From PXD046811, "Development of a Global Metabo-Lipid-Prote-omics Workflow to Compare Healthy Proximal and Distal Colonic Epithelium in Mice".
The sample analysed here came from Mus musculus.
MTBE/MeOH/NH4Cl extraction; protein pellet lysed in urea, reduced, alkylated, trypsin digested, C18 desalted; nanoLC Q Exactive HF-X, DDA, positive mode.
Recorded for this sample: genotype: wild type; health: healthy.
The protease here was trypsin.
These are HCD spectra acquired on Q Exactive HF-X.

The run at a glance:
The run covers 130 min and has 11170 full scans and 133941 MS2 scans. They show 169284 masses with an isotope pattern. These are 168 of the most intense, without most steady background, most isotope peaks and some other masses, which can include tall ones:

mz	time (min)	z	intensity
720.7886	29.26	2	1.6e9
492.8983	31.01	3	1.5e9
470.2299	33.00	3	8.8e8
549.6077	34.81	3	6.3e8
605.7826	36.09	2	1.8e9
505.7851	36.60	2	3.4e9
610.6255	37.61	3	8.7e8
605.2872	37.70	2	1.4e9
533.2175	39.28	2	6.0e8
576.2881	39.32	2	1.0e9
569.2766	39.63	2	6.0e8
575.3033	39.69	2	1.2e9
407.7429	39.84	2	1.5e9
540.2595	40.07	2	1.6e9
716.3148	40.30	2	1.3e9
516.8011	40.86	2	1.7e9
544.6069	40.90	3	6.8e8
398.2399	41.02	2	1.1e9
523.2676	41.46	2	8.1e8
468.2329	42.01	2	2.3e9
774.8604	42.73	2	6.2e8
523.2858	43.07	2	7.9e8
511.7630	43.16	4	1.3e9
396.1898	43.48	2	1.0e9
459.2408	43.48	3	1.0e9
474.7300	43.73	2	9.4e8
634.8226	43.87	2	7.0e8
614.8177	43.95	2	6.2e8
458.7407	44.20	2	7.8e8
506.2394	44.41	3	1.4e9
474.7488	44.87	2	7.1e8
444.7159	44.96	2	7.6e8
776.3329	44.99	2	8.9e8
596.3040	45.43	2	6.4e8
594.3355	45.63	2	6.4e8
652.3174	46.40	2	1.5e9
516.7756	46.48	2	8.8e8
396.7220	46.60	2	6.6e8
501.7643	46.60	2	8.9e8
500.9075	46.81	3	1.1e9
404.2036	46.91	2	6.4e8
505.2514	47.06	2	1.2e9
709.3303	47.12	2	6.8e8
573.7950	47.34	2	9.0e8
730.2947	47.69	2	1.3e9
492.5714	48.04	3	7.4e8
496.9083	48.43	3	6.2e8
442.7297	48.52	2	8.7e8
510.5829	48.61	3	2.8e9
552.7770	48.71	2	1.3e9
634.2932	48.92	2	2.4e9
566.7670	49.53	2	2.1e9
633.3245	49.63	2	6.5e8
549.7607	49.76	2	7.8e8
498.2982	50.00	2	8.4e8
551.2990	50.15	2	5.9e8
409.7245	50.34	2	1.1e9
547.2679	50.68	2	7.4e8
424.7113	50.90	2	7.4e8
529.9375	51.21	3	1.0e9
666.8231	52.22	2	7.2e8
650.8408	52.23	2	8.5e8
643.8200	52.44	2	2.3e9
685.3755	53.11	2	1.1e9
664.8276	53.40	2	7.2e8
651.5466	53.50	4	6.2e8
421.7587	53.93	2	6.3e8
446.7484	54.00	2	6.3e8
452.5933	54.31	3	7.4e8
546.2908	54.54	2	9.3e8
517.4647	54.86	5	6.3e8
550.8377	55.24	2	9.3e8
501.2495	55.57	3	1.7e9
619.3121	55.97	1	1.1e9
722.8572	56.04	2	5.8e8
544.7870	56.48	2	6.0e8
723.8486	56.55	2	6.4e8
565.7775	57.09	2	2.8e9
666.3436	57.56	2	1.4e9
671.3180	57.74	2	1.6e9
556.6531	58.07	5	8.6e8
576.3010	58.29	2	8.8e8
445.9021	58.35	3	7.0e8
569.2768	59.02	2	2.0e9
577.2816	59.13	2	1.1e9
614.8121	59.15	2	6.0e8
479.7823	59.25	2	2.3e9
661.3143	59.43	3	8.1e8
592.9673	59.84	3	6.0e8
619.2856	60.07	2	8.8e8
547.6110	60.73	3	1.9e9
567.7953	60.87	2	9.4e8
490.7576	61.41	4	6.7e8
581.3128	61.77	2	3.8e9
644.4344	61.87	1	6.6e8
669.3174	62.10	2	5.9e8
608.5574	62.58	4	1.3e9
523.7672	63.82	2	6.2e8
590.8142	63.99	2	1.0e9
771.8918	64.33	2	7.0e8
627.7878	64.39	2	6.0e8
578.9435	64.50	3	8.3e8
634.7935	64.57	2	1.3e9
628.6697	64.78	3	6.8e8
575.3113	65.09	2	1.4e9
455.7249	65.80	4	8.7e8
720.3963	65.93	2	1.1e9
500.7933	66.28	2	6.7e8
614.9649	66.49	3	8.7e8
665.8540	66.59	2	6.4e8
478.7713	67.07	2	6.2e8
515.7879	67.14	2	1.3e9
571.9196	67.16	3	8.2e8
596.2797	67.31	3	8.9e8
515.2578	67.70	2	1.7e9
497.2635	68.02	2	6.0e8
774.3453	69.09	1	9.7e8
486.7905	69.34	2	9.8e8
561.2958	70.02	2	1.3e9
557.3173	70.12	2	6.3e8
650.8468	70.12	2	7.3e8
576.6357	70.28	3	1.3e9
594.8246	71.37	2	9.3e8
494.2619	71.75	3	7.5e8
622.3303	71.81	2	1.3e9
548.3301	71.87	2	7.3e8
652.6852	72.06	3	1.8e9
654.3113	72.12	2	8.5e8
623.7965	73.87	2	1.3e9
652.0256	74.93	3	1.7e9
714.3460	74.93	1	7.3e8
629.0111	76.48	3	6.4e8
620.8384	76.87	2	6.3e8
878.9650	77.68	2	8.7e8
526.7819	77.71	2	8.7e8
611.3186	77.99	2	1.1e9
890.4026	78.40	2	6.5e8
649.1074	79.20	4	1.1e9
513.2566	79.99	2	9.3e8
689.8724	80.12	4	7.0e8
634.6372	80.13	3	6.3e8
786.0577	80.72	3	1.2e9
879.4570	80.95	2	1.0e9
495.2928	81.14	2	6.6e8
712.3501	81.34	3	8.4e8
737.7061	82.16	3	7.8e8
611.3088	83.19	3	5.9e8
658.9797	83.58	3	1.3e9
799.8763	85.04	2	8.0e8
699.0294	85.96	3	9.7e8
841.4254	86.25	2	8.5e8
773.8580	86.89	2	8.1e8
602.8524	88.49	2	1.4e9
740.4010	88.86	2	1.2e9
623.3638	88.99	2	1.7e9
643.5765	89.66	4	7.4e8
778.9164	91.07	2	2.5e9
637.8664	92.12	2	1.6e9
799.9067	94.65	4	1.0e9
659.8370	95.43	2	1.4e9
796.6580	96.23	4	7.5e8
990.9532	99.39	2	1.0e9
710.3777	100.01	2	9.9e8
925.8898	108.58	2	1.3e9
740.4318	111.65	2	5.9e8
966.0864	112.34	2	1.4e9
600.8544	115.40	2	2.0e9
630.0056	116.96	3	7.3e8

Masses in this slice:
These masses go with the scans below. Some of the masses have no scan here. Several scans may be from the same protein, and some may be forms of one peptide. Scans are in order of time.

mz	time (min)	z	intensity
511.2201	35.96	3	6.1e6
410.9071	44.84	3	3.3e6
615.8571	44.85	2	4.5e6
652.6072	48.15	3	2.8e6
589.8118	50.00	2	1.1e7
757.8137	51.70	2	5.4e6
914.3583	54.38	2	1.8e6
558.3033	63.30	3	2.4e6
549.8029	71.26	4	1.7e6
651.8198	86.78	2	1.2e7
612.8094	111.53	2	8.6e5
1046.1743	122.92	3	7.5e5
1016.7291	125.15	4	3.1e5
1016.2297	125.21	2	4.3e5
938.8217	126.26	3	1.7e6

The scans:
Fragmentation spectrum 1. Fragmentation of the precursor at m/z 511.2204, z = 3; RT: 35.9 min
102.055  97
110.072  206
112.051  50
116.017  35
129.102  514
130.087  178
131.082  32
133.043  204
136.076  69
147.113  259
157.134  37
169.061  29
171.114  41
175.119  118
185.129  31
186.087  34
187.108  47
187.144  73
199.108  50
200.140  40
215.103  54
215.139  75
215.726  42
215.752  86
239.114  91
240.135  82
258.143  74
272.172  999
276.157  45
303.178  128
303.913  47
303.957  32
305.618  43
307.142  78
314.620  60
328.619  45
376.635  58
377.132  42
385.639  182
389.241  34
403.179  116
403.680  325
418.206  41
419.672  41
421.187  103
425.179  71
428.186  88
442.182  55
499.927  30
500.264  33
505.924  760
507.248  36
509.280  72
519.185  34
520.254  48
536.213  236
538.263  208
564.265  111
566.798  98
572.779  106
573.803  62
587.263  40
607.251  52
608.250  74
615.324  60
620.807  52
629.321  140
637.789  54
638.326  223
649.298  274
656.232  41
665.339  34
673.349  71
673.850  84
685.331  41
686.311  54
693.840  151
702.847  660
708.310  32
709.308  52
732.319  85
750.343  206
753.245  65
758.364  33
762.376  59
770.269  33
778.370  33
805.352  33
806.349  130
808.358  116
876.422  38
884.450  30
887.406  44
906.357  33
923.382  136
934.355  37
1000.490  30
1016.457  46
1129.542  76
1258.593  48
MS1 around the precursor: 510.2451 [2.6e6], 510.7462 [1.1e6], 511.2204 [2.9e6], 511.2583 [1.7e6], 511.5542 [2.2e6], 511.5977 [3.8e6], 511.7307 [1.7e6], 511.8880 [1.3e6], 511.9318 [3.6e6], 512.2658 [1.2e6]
Matches:
  C(cam)PTC(cam)HNIIDNC(cam)K, probability 99%
From: Cytosolic 5'-nucleotidase 3A (Nt5c3a, Q9D020)
Ion assignments:
147.113  y1
307.142  y2
421.187  y3
536.213  y4
649.298  y5
762.376  y6
876.422  y7
507.248  y8++
587.263  y9++
637.789  y10++
686.311  y11++
656.232  b5
328.619  b5++
770.269  b6
385.639  b6++
442.182  b7++
129.102  y1-H2O
130.087  y1-NH3
403.179  y3-H2O
519.185  y4-NH3
753.245  b6-NH3
376.635  b6-H2O++
377.132  b6-NH3++
133.043  a1
110.072  imm. H
Another precursor seems to contribute: HTDAIPDPR, charge 2, m/z 511.26; its peaks: y1 175.119, b2 239.114, y2 272.172, b4 425.179, b5 538.263, b7 750.343, y8 884.450

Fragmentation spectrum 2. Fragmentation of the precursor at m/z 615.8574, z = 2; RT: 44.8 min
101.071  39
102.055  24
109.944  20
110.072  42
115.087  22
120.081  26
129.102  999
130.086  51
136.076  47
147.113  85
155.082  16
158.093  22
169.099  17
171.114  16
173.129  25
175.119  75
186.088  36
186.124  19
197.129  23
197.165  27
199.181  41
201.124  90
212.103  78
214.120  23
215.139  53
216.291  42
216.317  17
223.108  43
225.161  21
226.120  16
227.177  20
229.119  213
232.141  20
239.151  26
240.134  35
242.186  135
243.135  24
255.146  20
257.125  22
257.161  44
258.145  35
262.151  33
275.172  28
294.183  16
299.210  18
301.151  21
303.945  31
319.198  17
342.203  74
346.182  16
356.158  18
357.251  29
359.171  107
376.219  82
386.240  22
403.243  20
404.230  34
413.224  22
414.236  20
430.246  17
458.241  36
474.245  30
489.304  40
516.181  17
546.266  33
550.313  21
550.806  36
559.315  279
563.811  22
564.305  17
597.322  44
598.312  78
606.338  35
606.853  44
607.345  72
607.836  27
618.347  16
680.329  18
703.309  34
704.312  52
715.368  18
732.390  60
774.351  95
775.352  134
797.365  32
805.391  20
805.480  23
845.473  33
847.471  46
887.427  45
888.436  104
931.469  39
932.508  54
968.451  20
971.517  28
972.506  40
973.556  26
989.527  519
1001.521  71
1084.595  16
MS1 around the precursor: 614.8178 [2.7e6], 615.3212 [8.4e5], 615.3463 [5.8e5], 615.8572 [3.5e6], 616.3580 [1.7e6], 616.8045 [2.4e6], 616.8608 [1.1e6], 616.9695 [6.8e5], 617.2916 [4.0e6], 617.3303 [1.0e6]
Matches:
  LKGSINELTQK, probability 99%
From: Early endosome antigen 1 (Eea1, Q8BL66)
Ion assignments:
147.113  y1
275.172  y2
376.219  y3
489.304  y4
618.347  y5
732.390  y6
845.473  y7
932.508  y8
989.527  y9
559.315  y10++
242.186  b2
299.210  b3
386.240  b4
1084.595  b10
129.102  y1-H2O
130.086  y1-NH3
257.161  y2-H2O
258.145  y2-NH3
715.368  y6-NH3
414.236  y7-H2O++
458.241  y8-NH3++
971.517  y9-H2O
972.506  y9-NH3
550.313  y10-H2O++
550.806  y10-NH3++
225.161  b2-NH3
606.853  parent-H2O++
607.345  parent-NH3++
101.071  imm. Q
102.055  imm. E
Another precursor seems to contribute: VEIIANDQGNR, charge 2, m/z 614.82; its peaks: y1 175.119, b2 229.119, b3 342.203, y3 346.182, y4 474.245, y6 703.309, y7 774.351

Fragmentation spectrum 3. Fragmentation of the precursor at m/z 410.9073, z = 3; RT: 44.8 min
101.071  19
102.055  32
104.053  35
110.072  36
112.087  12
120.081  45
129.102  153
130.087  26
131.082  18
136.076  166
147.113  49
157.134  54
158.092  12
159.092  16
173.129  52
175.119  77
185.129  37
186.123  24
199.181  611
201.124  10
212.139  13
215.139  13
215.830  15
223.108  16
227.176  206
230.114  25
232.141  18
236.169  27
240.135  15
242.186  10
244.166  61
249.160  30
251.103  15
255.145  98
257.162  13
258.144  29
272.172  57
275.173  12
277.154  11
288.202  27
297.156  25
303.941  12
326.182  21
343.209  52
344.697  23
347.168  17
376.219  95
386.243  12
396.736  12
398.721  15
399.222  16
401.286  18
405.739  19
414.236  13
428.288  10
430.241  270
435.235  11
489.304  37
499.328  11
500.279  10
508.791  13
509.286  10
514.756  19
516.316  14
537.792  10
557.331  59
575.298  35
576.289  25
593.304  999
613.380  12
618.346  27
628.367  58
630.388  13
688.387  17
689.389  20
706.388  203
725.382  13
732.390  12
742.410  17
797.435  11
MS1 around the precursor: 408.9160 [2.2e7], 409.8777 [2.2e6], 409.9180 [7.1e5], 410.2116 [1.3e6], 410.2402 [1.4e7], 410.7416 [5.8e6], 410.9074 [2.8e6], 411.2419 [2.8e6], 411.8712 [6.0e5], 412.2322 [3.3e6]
The same neutral mass as scan 2, in a different charge state and at about the same time. Shared peaks include scan 2's b2, b4, y1, y2, y3, y4, y5 and y6.
Matches:
  LKGSINELTQK, probability 90%
From: Early endosome antigen 1 (Eea1, Q8BL66)
Ion assignments:
147.113  y1
275.173  y2
376.219  y3
489.304  y4
618.346  y5
732.390  y6
242.186  b2
386.243  b4
499.328  b5
742.410  b7
129.102  y1-H2O
130.087  y1-NH3
257.162  y2-H2O
258.144  y2-NH3
414.236  y7-H2O++
725.382  b7-NH3
101.071  imm. Q
102.055  imm. E
Another precursor seems to contribute: ILYSAPR, charge 2, m/z 410.24; its peaks: y1 175.119, b2 227.176, y2 272.172, y3 343.209, y4 430.241, y5 593.304, y6 706.388

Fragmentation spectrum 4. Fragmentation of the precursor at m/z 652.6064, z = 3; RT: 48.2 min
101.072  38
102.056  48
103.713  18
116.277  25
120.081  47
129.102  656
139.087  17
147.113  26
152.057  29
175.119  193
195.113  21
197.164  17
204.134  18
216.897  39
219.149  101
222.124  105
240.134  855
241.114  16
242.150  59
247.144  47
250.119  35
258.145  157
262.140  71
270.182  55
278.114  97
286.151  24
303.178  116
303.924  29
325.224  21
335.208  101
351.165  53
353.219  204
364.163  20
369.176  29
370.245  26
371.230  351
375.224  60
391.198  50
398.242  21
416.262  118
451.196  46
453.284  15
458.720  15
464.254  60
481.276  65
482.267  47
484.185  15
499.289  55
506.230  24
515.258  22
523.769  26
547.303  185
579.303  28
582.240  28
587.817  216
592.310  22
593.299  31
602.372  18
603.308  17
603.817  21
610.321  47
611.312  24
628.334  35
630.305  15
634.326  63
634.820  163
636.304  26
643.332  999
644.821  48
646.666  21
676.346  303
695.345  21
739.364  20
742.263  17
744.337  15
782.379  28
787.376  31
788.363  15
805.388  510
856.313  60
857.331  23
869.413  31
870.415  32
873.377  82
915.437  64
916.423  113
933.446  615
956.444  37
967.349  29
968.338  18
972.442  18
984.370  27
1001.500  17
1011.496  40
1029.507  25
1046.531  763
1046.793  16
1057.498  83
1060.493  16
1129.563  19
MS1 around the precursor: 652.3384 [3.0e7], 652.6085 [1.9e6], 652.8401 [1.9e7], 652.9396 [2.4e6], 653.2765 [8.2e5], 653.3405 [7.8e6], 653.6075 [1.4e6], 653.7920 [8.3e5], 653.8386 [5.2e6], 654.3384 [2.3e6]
Matches:
  KWAEDNEVQNC(cam)MSC(cam)GK, probability 90%
From: Early endosome antigen 1 (Eea1, Q8BL66)
Ion assignments:
147.113  y1
204.134  y2
364.163  y3
451.196  y4
582.240  y5
742.263  y6
856.313  y7
984.370  y8
515.258  b4
744.337  b6
873.377  b7
972.442  b8
129.102  y1-H2O
967.349  y8-NH3
101.072  imm. Q
102.056  imm. E

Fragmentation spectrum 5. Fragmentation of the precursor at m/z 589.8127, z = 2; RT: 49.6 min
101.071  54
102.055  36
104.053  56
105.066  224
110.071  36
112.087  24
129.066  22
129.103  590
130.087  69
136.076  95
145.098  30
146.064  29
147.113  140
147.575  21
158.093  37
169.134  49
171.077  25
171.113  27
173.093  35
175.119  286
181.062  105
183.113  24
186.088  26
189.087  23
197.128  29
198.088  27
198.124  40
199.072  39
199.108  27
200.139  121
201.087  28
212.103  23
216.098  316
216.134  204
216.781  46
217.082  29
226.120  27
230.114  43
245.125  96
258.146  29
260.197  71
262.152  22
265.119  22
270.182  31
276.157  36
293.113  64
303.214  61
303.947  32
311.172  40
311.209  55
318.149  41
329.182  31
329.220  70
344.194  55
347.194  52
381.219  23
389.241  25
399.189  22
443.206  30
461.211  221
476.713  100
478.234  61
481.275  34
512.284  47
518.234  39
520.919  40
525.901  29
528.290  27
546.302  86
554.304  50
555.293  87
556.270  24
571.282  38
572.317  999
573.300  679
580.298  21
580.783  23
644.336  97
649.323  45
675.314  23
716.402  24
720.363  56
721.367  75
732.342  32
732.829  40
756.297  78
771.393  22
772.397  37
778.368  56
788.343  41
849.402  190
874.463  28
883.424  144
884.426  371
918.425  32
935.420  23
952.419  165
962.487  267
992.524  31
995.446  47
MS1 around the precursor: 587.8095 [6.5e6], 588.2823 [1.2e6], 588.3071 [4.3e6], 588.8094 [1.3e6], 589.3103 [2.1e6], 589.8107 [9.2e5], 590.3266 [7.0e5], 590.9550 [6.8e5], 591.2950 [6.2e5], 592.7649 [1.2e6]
Matches:
  SKLAEMEEIK isolated at M+1, probability 99%
From: Early endosome antigen 1 (Eea1, Q8BL66)
Ion assignments:
147.113  y1
260.197  y2
389.241  y3
649.323  y5
778.368  y6
849.402  y7
962.487  y8
216.134  b2
329.220  b3
918.425  b8
129.103  y1-H2O
130.087  y1-NH3
198.124  b2-H2O
199.108  b2-NH3
311.209  b3-H2O
102.055  imm. E
104.053  imm. M

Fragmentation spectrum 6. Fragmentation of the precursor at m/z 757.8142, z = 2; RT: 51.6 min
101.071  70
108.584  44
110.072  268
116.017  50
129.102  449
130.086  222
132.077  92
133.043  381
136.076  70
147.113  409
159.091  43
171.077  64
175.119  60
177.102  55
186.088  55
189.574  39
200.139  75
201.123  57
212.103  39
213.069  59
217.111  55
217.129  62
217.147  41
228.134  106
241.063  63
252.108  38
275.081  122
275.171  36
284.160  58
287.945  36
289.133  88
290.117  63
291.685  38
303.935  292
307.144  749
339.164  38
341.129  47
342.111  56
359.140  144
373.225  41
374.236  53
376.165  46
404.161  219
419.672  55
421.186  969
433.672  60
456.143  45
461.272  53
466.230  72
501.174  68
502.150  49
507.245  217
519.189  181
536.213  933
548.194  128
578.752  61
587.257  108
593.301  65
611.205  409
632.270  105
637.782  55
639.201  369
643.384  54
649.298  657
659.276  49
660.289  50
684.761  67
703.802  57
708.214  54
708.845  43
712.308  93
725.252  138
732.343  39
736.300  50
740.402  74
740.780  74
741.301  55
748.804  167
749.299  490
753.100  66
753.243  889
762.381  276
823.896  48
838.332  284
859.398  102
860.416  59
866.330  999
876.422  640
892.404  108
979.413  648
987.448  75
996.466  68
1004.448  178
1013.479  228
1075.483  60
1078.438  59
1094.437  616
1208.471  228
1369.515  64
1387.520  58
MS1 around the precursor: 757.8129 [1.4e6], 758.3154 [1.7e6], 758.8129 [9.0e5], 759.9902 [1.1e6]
Compared with scan 1, the neutral mass is about 17.03 Da lighter. The peaks in common include that scan's y3, y4, y5, y6, y7, y8++, y9++ and y10++. Moved by the same mass, divided by the ion's charge: that scan's b5 to 639.201, b6 to 753.243, b7++ to 433.672.
Matches:
  C(pyrocam)PTC(cam)HNIIDNC(cam)K, probability 75%
From: Cytosolic 5'-nucleotidase 3A (Nt5c3a, Q9D020), if the peptide is right
Ion assignments:
147.113  y1
307.144  y2
421.186  y3
536.213  y4
649.298  y5
762.381  y6
876.422  y7
1013.479  y8
507.245  y8++
587.257  y9++
637.782  y10++
241.063  b2
342.111  b3
639.201  b5
753.243  b6
866.330  b7
433.672  b7++
979.413  b8
1094.437  b9
1208.471  b10
684.761  b11++
129.102  y1-H2O
130.086  y1-NH3
289.133  y2-H2O
290.117  y2-NH3
404.161  y3-NH3
519.189  y4-NH3
632.270  y5-NH3
859.398  y7-NH3
996.466  y8-NH3
578.752  y9-NH3++
116.017  a1
213.069  a2
611.205  a5
725.252  a6
838.332  a7
748.804  parent-H2O++
749.299  parent-NH3++
200.139  NI-CO internal
228.134  NI internal
252.108  HN internal
275.081  NC(cam) internal
341.129  PTC(cam)-H2O internal
359.140  PTC(cam) internal
110.072  imm. H
133.043  imm. C(cam)

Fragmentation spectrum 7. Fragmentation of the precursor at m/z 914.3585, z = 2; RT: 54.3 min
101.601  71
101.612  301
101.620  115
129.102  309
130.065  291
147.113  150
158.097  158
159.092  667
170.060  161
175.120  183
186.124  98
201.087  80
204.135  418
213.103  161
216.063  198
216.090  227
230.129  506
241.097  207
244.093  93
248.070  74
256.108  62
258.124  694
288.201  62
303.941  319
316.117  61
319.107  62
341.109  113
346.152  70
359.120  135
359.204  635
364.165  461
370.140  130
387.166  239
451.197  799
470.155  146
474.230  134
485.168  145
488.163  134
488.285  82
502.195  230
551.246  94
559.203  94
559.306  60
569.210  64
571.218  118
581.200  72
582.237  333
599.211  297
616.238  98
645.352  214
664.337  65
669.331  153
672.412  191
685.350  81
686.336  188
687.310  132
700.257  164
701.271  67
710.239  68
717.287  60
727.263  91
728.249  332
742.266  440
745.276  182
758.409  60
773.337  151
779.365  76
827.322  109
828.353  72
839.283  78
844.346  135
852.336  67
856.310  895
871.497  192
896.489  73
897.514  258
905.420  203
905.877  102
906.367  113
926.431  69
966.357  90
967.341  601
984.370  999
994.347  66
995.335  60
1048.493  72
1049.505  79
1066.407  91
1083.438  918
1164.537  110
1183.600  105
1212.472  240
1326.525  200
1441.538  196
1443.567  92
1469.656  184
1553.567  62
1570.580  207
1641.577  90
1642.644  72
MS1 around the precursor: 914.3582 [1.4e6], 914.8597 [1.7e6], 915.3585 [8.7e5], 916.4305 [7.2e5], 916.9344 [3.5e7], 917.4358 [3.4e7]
Against scan 4, this peptide measures about 128.09 Da lighter. Shared peaks include scan 4's y1, y2, y3, y4, y5, y6, y7 and y8. Shifted by that mass: that scan's b4 to 387.166 (b3 here), b6 to 616.238 (b5 here), b7 to 745.276 (b6 here), b8 to 844.346 (b7 here).
Matches:
  WAEDNEVQNC(cam)MSC(cam)GK, probability 99%
From: Early endosome antigen 1 (Eea1, Q8BL66)
Ion assignments:
147.113  y1
204.135  y2
364.165  y3
451.197  y4
582.237  y5
742.266  y6
856.310  y7
984.370  y8
1083.438  y9
1212.472  y10
1326.525  y11
1441.538  y12
1570.580  y13
258.124  b2
387.166  b3
502.195  b4
616.238  b5
745.276  b6
844.346  b7
129.102  y1-H2O
186.124  y2-H2O
346.152  y3-H2O
839.283  y7-NH3
966.357  y8-H2O
967.341  y8-NH3
1066.407  y9-NH3
1553.567  y13-NH3
599.211  b5-NH3
727.263  b6-H2O
728.249  b6-NH3
827.322  b7-NH3
230.129  a2
717.287  a6
201.087  AE internal
244.093  NE internal
248.070  SC(cam) internal
341.109  EDN-H2O internal
359.120  EDN internal
488.163  EDNE internal
159.092  imm. W

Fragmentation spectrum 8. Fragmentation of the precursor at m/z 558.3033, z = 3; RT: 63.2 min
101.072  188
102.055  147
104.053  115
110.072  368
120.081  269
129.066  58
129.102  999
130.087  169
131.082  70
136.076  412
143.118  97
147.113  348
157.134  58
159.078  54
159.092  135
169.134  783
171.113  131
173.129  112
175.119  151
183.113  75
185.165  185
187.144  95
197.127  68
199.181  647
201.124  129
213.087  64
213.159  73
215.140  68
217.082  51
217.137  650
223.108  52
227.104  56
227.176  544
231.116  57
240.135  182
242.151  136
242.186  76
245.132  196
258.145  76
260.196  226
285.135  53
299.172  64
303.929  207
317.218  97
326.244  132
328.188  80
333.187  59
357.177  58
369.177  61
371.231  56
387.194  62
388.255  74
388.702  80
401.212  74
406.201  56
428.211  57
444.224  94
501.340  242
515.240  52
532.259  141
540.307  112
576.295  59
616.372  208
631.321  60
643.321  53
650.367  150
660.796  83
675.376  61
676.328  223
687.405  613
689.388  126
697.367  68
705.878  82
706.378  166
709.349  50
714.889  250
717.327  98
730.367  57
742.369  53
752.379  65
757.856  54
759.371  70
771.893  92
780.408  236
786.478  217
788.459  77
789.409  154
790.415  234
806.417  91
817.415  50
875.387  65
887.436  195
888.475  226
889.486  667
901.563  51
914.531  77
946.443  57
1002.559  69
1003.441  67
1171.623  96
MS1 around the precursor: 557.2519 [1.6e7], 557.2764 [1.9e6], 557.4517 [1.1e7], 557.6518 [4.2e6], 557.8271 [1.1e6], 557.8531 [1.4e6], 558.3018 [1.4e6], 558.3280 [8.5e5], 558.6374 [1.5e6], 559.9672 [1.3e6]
Matches:
  LMEKEQQVADLQLK, probability 99%
From: Early endosome antigen 1 (Eea1, Q8BL66)
Ion assignments:
147.113  y1
260.196  y2
388.255  y3
501.340  y4
616.372  y5
687.405  y6
786.478  y7
914.531  y8
1171.623  y10
650.367  y11++
714.889  y12++
780.408  y13++
245.132  b2
759.371  b6
887.436  b7
444.224  b7++
643.321  b11++
129.102  y1-H2O
130.087  y1-NH3
242.186  y2-H2O
371.231  y3-NH3
705.878  y12-H2O++
706.378  y12-NH3++
771.893  y13-NH3++
217.137  a2
299.172  QVA internal
357.177  DLQ internal
428.211  ADLQ internal
101.072  imm. Q
102.055  imm. E
104.053  imm. M

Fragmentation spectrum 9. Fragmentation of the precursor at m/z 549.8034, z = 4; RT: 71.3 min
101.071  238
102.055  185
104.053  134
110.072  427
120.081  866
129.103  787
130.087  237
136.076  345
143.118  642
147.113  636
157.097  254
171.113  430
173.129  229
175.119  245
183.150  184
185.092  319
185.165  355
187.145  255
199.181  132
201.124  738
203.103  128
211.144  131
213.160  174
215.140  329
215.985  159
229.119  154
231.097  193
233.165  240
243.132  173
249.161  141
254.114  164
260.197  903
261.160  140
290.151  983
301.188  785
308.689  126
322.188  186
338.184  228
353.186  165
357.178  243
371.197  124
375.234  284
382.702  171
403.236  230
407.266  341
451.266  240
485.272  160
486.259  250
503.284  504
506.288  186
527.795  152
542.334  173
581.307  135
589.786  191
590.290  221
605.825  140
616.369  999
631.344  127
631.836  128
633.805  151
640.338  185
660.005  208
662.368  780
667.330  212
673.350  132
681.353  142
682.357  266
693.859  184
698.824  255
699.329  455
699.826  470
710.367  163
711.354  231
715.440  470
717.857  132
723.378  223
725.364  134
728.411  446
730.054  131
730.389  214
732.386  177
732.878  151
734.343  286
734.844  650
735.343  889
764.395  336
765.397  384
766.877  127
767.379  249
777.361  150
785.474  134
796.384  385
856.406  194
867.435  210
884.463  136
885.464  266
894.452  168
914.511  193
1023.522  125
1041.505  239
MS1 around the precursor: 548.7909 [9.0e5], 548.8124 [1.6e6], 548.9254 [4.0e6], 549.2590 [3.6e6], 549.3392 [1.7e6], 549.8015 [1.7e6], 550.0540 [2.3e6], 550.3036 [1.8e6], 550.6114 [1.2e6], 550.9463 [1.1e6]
Matches:
  VTHLTEDLNKQTTVIQDLK, probability 99%
From: Early endosome antigen 1 (Eea1, Q8BL66)
Ion assignments:
147.113  y1
260.197  y2
503.284  y4
616.369  y5
308.689  y5++
715.440  y6
201.124  b2
338.184  b3
451.266  b4
681.353  b6
796.384  b7
1023.522  b9
640.338  b11++
129.103  y1-H2O
130.087  y1-NH3
485.272  y4-H2O
486.259  y4-NH3
682.357  b12-NH3++
732.386  b13-H2O++
732.878  b13-NH3++
173.129  a2
357.178  IQD internal
101.071  imm. Q
102.055  imm. E
110.072  imm. H

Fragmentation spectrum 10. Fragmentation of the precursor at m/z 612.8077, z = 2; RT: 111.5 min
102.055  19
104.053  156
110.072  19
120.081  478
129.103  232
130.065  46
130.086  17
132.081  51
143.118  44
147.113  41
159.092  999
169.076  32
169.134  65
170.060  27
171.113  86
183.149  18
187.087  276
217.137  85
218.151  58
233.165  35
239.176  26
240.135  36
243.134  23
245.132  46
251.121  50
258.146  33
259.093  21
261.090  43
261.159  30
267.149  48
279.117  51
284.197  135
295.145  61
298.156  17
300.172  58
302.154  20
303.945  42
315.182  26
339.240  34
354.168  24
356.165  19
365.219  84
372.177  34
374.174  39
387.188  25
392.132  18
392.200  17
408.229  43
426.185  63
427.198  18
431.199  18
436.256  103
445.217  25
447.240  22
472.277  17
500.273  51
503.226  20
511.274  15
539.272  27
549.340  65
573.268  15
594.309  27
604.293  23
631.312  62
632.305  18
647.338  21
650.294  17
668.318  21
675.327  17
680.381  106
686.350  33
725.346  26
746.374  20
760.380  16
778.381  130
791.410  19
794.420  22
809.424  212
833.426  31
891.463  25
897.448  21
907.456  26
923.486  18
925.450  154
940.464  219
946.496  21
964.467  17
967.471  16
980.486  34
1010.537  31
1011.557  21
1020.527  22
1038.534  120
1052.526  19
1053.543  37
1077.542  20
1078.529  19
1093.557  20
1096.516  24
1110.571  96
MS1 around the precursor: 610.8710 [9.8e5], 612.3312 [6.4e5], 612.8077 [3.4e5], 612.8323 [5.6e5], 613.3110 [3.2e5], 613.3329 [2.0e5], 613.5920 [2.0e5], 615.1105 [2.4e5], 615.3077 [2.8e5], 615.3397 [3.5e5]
Matches:
  KEEFSEKEAK, probability 90%
From: Early endosome antigen 1 (Eea1, Q8BL66)
Ion assignments:
147.113  y1
218.151  y2
967.471  y8
1096.516  y9
258.146  b2
387.188  b3
129.103  y1-H2O
130.086  y1-NH3
240.135  b2-H2O
604.293  parent-NH3++
102.055  imm. E
120.081  imm. F
Another precursor seems to contribute: LGLMEMIAFAK, charge 2, m/z 612.33; its peaks: b2 171.113, b3 284.197, y3 365.219, y4 436.256, y5 549.340, y6 680.381, y7 809.424, y8 940.464, y9 1053.543, b10 1077.542, y10 1110.571

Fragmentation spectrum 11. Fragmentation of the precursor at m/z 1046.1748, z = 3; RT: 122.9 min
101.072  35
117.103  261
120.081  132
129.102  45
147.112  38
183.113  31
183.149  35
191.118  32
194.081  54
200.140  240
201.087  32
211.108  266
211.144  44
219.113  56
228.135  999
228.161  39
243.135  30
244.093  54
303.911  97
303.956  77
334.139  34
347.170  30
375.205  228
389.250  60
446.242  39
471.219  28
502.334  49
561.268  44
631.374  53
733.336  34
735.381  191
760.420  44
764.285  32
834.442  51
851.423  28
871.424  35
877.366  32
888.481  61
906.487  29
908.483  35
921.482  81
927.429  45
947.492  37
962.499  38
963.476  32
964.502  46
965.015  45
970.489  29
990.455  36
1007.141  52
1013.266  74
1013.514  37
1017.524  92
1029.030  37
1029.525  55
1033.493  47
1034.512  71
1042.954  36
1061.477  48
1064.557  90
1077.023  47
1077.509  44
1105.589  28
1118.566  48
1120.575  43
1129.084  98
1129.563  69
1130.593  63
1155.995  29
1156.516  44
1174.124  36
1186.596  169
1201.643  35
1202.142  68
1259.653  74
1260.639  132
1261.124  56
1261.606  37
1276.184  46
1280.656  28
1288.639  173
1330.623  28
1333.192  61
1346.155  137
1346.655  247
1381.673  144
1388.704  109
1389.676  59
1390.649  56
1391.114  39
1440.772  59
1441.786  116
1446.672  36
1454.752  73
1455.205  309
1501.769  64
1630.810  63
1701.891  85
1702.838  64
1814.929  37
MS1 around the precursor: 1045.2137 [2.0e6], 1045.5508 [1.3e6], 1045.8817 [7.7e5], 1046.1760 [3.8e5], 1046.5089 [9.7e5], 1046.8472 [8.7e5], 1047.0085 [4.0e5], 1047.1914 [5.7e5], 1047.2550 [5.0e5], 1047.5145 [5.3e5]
Matches:
  VQFADGFDEAELLAELEELEQEELNKK, probability 99%
From: Charged multivesicular body protein 4c (Chmp4c, Q9D7F7)
Ion assignments:
147.112  y1
389.250  y3
502.334  y4
631.374  y5
760.420  y6
888.481  y7
1017.524  y8
1130.593  y9
1259.653  y10
1388.704  y11
1501.769  y12
1630.810  y13
851.423  y14++
1814.929  y15
964.502  y16++
1029.030  y17++
1064.557  y18++
1129.084  y19++
1186.596  y20++
1288.639  y22++
1346.155  y23++
1381.673  y24++
1455.205  y25++
228.135  b2
375.205  b3
446.242  b4
561.268  b5
129.102  y1-H2O
1120.575  y19-NH3++
1446.672  y25-NH3++
211.108  b2-NH3
200.140  a2
191.118  FA-CO internal
201.087  EA internal
219.113  FA internal
243.135  EL internal
244.093  ADG internal
334.139  FAD internal
347.170  QFA internal
101.072  imm. Q
120.081  imm. F
1029.525  y17++ iso1
1346.655  y23++ iso1

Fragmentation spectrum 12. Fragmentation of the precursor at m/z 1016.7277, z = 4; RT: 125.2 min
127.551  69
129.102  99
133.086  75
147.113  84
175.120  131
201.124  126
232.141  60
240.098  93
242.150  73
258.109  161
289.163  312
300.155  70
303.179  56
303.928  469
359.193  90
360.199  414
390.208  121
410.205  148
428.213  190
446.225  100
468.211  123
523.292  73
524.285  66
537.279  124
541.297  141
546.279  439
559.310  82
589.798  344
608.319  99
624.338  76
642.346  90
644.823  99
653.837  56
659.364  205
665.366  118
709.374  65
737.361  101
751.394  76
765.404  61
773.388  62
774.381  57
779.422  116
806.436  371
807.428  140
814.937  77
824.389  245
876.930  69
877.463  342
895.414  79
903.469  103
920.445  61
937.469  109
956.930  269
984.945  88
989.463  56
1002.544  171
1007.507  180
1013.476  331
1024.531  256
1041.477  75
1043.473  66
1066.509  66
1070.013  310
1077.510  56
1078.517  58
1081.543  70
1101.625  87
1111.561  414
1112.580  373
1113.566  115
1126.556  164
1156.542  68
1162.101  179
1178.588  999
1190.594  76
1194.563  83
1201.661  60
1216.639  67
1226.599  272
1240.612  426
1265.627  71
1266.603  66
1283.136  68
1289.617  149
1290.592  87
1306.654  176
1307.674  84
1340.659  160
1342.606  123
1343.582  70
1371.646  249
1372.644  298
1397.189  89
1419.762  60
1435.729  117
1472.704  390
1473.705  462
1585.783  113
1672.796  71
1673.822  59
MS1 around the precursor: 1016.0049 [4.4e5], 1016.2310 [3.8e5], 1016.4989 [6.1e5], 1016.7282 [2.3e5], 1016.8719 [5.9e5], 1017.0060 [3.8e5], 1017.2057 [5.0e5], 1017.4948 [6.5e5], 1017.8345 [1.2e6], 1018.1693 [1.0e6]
Matches:
  AVHDNMDLNKIDDLMQDITEQQDIAQEISEAFSQR isolated at M+3, probability 35%
  AVHDNMDLNKIDDLMQDITEQ(deam)QDIAQEISEAFSQR isolated at M+2, probability 25%
  AVHDNMDLNKIDDLMQDITEQQ(deam)DIAQEISEAFSQR isolated at M+2, probability 25%
From: Charged multivesicular body protein 4c (Chmp4c, Q9D7F7)
Ion assignments for the leading candidate:
175.120  y1
303.179  y2
390.208  y3
537.279  y4
608.319  y5
737.361  y6
824.389  y7
937.469  y8
1066.509  y9
1194.563  y10
1265.627  y11
1290.592  y22++
984.945  b17++
1041.477  b18++
1156.542  b20++
920.445  y8-NH3

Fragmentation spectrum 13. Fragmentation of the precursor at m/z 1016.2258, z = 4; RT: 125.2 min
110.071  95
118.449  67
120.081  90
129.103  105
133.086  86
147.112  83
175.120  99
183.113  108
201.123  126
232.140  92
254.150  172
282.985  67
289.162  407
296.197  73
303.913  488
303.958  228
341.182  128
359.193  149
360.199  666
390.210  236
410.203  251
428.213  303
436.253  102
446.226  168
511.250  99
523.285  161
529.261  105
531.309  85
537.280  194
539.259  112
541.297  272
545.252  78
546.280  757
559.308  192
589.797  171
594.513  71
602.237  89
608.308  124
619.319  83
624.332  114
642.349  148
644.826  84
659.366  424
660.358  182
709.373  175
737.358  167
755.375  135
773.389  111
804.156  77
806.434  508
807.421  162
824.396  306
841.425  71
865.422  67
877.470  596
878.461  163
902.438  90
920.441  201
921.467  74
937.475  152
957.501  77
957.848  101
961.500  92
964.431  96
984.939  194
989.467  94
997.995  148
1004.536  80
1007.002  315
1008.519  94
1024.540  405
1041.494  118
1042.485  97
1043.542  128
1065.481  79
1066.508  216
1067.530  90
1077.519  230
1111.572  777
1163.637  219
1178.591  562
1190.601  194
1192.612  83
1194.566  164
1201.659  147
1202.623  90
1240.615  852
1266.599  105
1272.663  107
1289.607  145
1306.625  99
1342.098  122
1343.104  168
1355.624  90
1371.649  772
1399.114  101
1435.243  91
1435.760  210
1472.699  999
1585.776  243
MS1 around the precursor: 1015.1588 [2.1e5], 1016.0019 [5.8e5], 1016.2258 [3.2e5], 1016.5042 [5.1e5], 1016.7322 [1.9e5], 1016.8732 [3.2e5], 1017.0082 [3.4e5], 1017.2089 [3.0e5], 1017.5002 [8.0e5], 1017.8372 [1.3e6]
Matches:
  AVHDNMDLNKIDDLMQDITEQQDIAQEISEAFSQR isolated at M+1, probability 75%
  AVHDNMDLNKIDDLMQDITEQQDIAQ(deam)EISEAFSQR, probability 5%
From: Charged multivesicular body protein 4c (Chmp4c, Q9D7F7)
Ion assignments for the leading candidate:
175.120  y1
390.210  y3
537.280  y4
608.308  y5
737.358  y6
824.396  y7
937.475  y8
1066.508  y9
1194.566  y10
984.939  b17++
1041.494  b18++
1342.098  b23++
920.441  y8-NH3
110.071  imm. H
120.081  imm. F

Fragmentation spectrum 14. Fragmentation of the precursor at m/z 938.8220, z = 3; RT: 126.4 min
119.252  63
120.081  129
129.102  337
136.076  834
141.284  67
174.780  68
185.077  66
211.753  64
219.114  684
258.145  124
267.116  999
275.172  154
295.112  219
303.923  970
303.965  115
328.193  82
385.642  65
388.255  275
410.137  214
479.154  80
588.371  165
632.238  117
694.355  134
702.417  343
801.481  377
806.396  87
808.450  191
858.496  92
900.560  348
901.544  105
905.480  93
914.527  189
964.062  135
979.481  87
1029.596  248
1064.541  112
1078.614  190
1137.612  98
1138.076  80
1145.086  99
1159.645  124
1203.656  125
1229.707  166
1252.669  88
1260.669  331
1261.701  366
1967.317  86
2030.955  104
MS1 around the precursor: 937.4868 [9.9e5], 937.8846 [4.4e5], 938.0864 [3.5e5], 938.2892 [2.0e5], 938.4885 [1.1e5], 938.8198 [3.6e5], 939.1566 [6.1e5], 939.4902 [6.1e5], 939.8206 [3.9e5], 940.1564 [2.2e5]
Matches:
  YMDSYDIVLVKEESLEVVNSILQK, probability 99%
From: Cytosolic 5'-nucleotidase 3A (Nt5c3a, Q9D020)
Ion assignments:
275.172  y2
388.255  y3
588.371  y5
702.417  y6
801.481  y7
900.560  y8
1029.596  y9
1229.707  y11
808.450  y14++
914.527  y16++
964.062  y17++
1159.645  y20++
1260.669  y22++
295.112  b2
410.137  b3
129.102  y1-H2O
258.145  y2-NH3
479.154  b4-H2O
267.116  a2
136.076  imm. Y

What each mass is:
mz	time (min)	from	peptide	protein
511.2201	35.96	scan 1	C(cam)PTC(cam)HNIIDNC(cam)K	Nt5c3a
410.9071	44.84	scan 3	LKGSINELTQK	Eea1
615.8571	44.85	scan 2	LKGSINELTQK	Eea1
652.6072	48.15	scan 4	KWAEDNEVQNC(cam)MSC(cam)GK	Eea1
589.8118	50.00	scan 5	SKLAEMEEIK isolated at M+1	Eea1
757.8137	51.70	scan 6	C(pyrocam)PTC(cam)HNIIDNC(cam)K (uncertain)	Nt5c3a, if the peptide is right
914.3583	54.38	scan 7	WAEDNEVQNC(cam)MSC(cam)GK	Eea1
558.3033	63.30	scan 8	LMEKEQQVADLQLK	Eea1
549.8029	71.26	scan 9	VTHLTEDLNKQTTVIQDLK	Eea1
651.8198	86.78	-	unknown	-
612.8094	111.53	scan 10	KEEFSEKEAK	Eea1
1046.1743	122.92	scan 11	VQFADGFDEAELLAELEELEQEELNKK	Chmp4c
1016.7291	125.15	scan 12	AVHDNMDLNKIDDLMQDITEQQDIAQEISEAFSQR isolated at M+3 (uncertain)	Chmp4c
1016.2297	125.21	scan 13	AVHDNMDLNKIDDLMQDITEQQDIAQEISEAFSQR isolated at M+1 (uncertain)	Chmp4c
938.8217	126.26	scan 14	YMDSYDIVLVKEESLEVVNSILQK	Nt5c3a

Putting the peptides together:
- Scans 1 and 14: 2 peptides of Cytosolic 5'-nucleotidase 3A (Nt5c3a, Q9D020). These scans cover residues 98-109 and 306-329 of its 331 residues. Scan 6 may belong here too.
- Scans 2, 3, 4, 5, 7, 8, 9 and 10: 7 peptides of Early endosome antigen 1 (Eea1, Q8BL66). These scans cover residues 193-211, 293-303, 448-461, 1124-1133, 1208-1217 and 1348-1363 of its 1411 residues.
- Scans 11, 12 and 13: 2 peptides of Charged multivesicular body protein 4c (Chmp4c, Q9D7F7). These scans cover residues 118-179 of its 232 residues.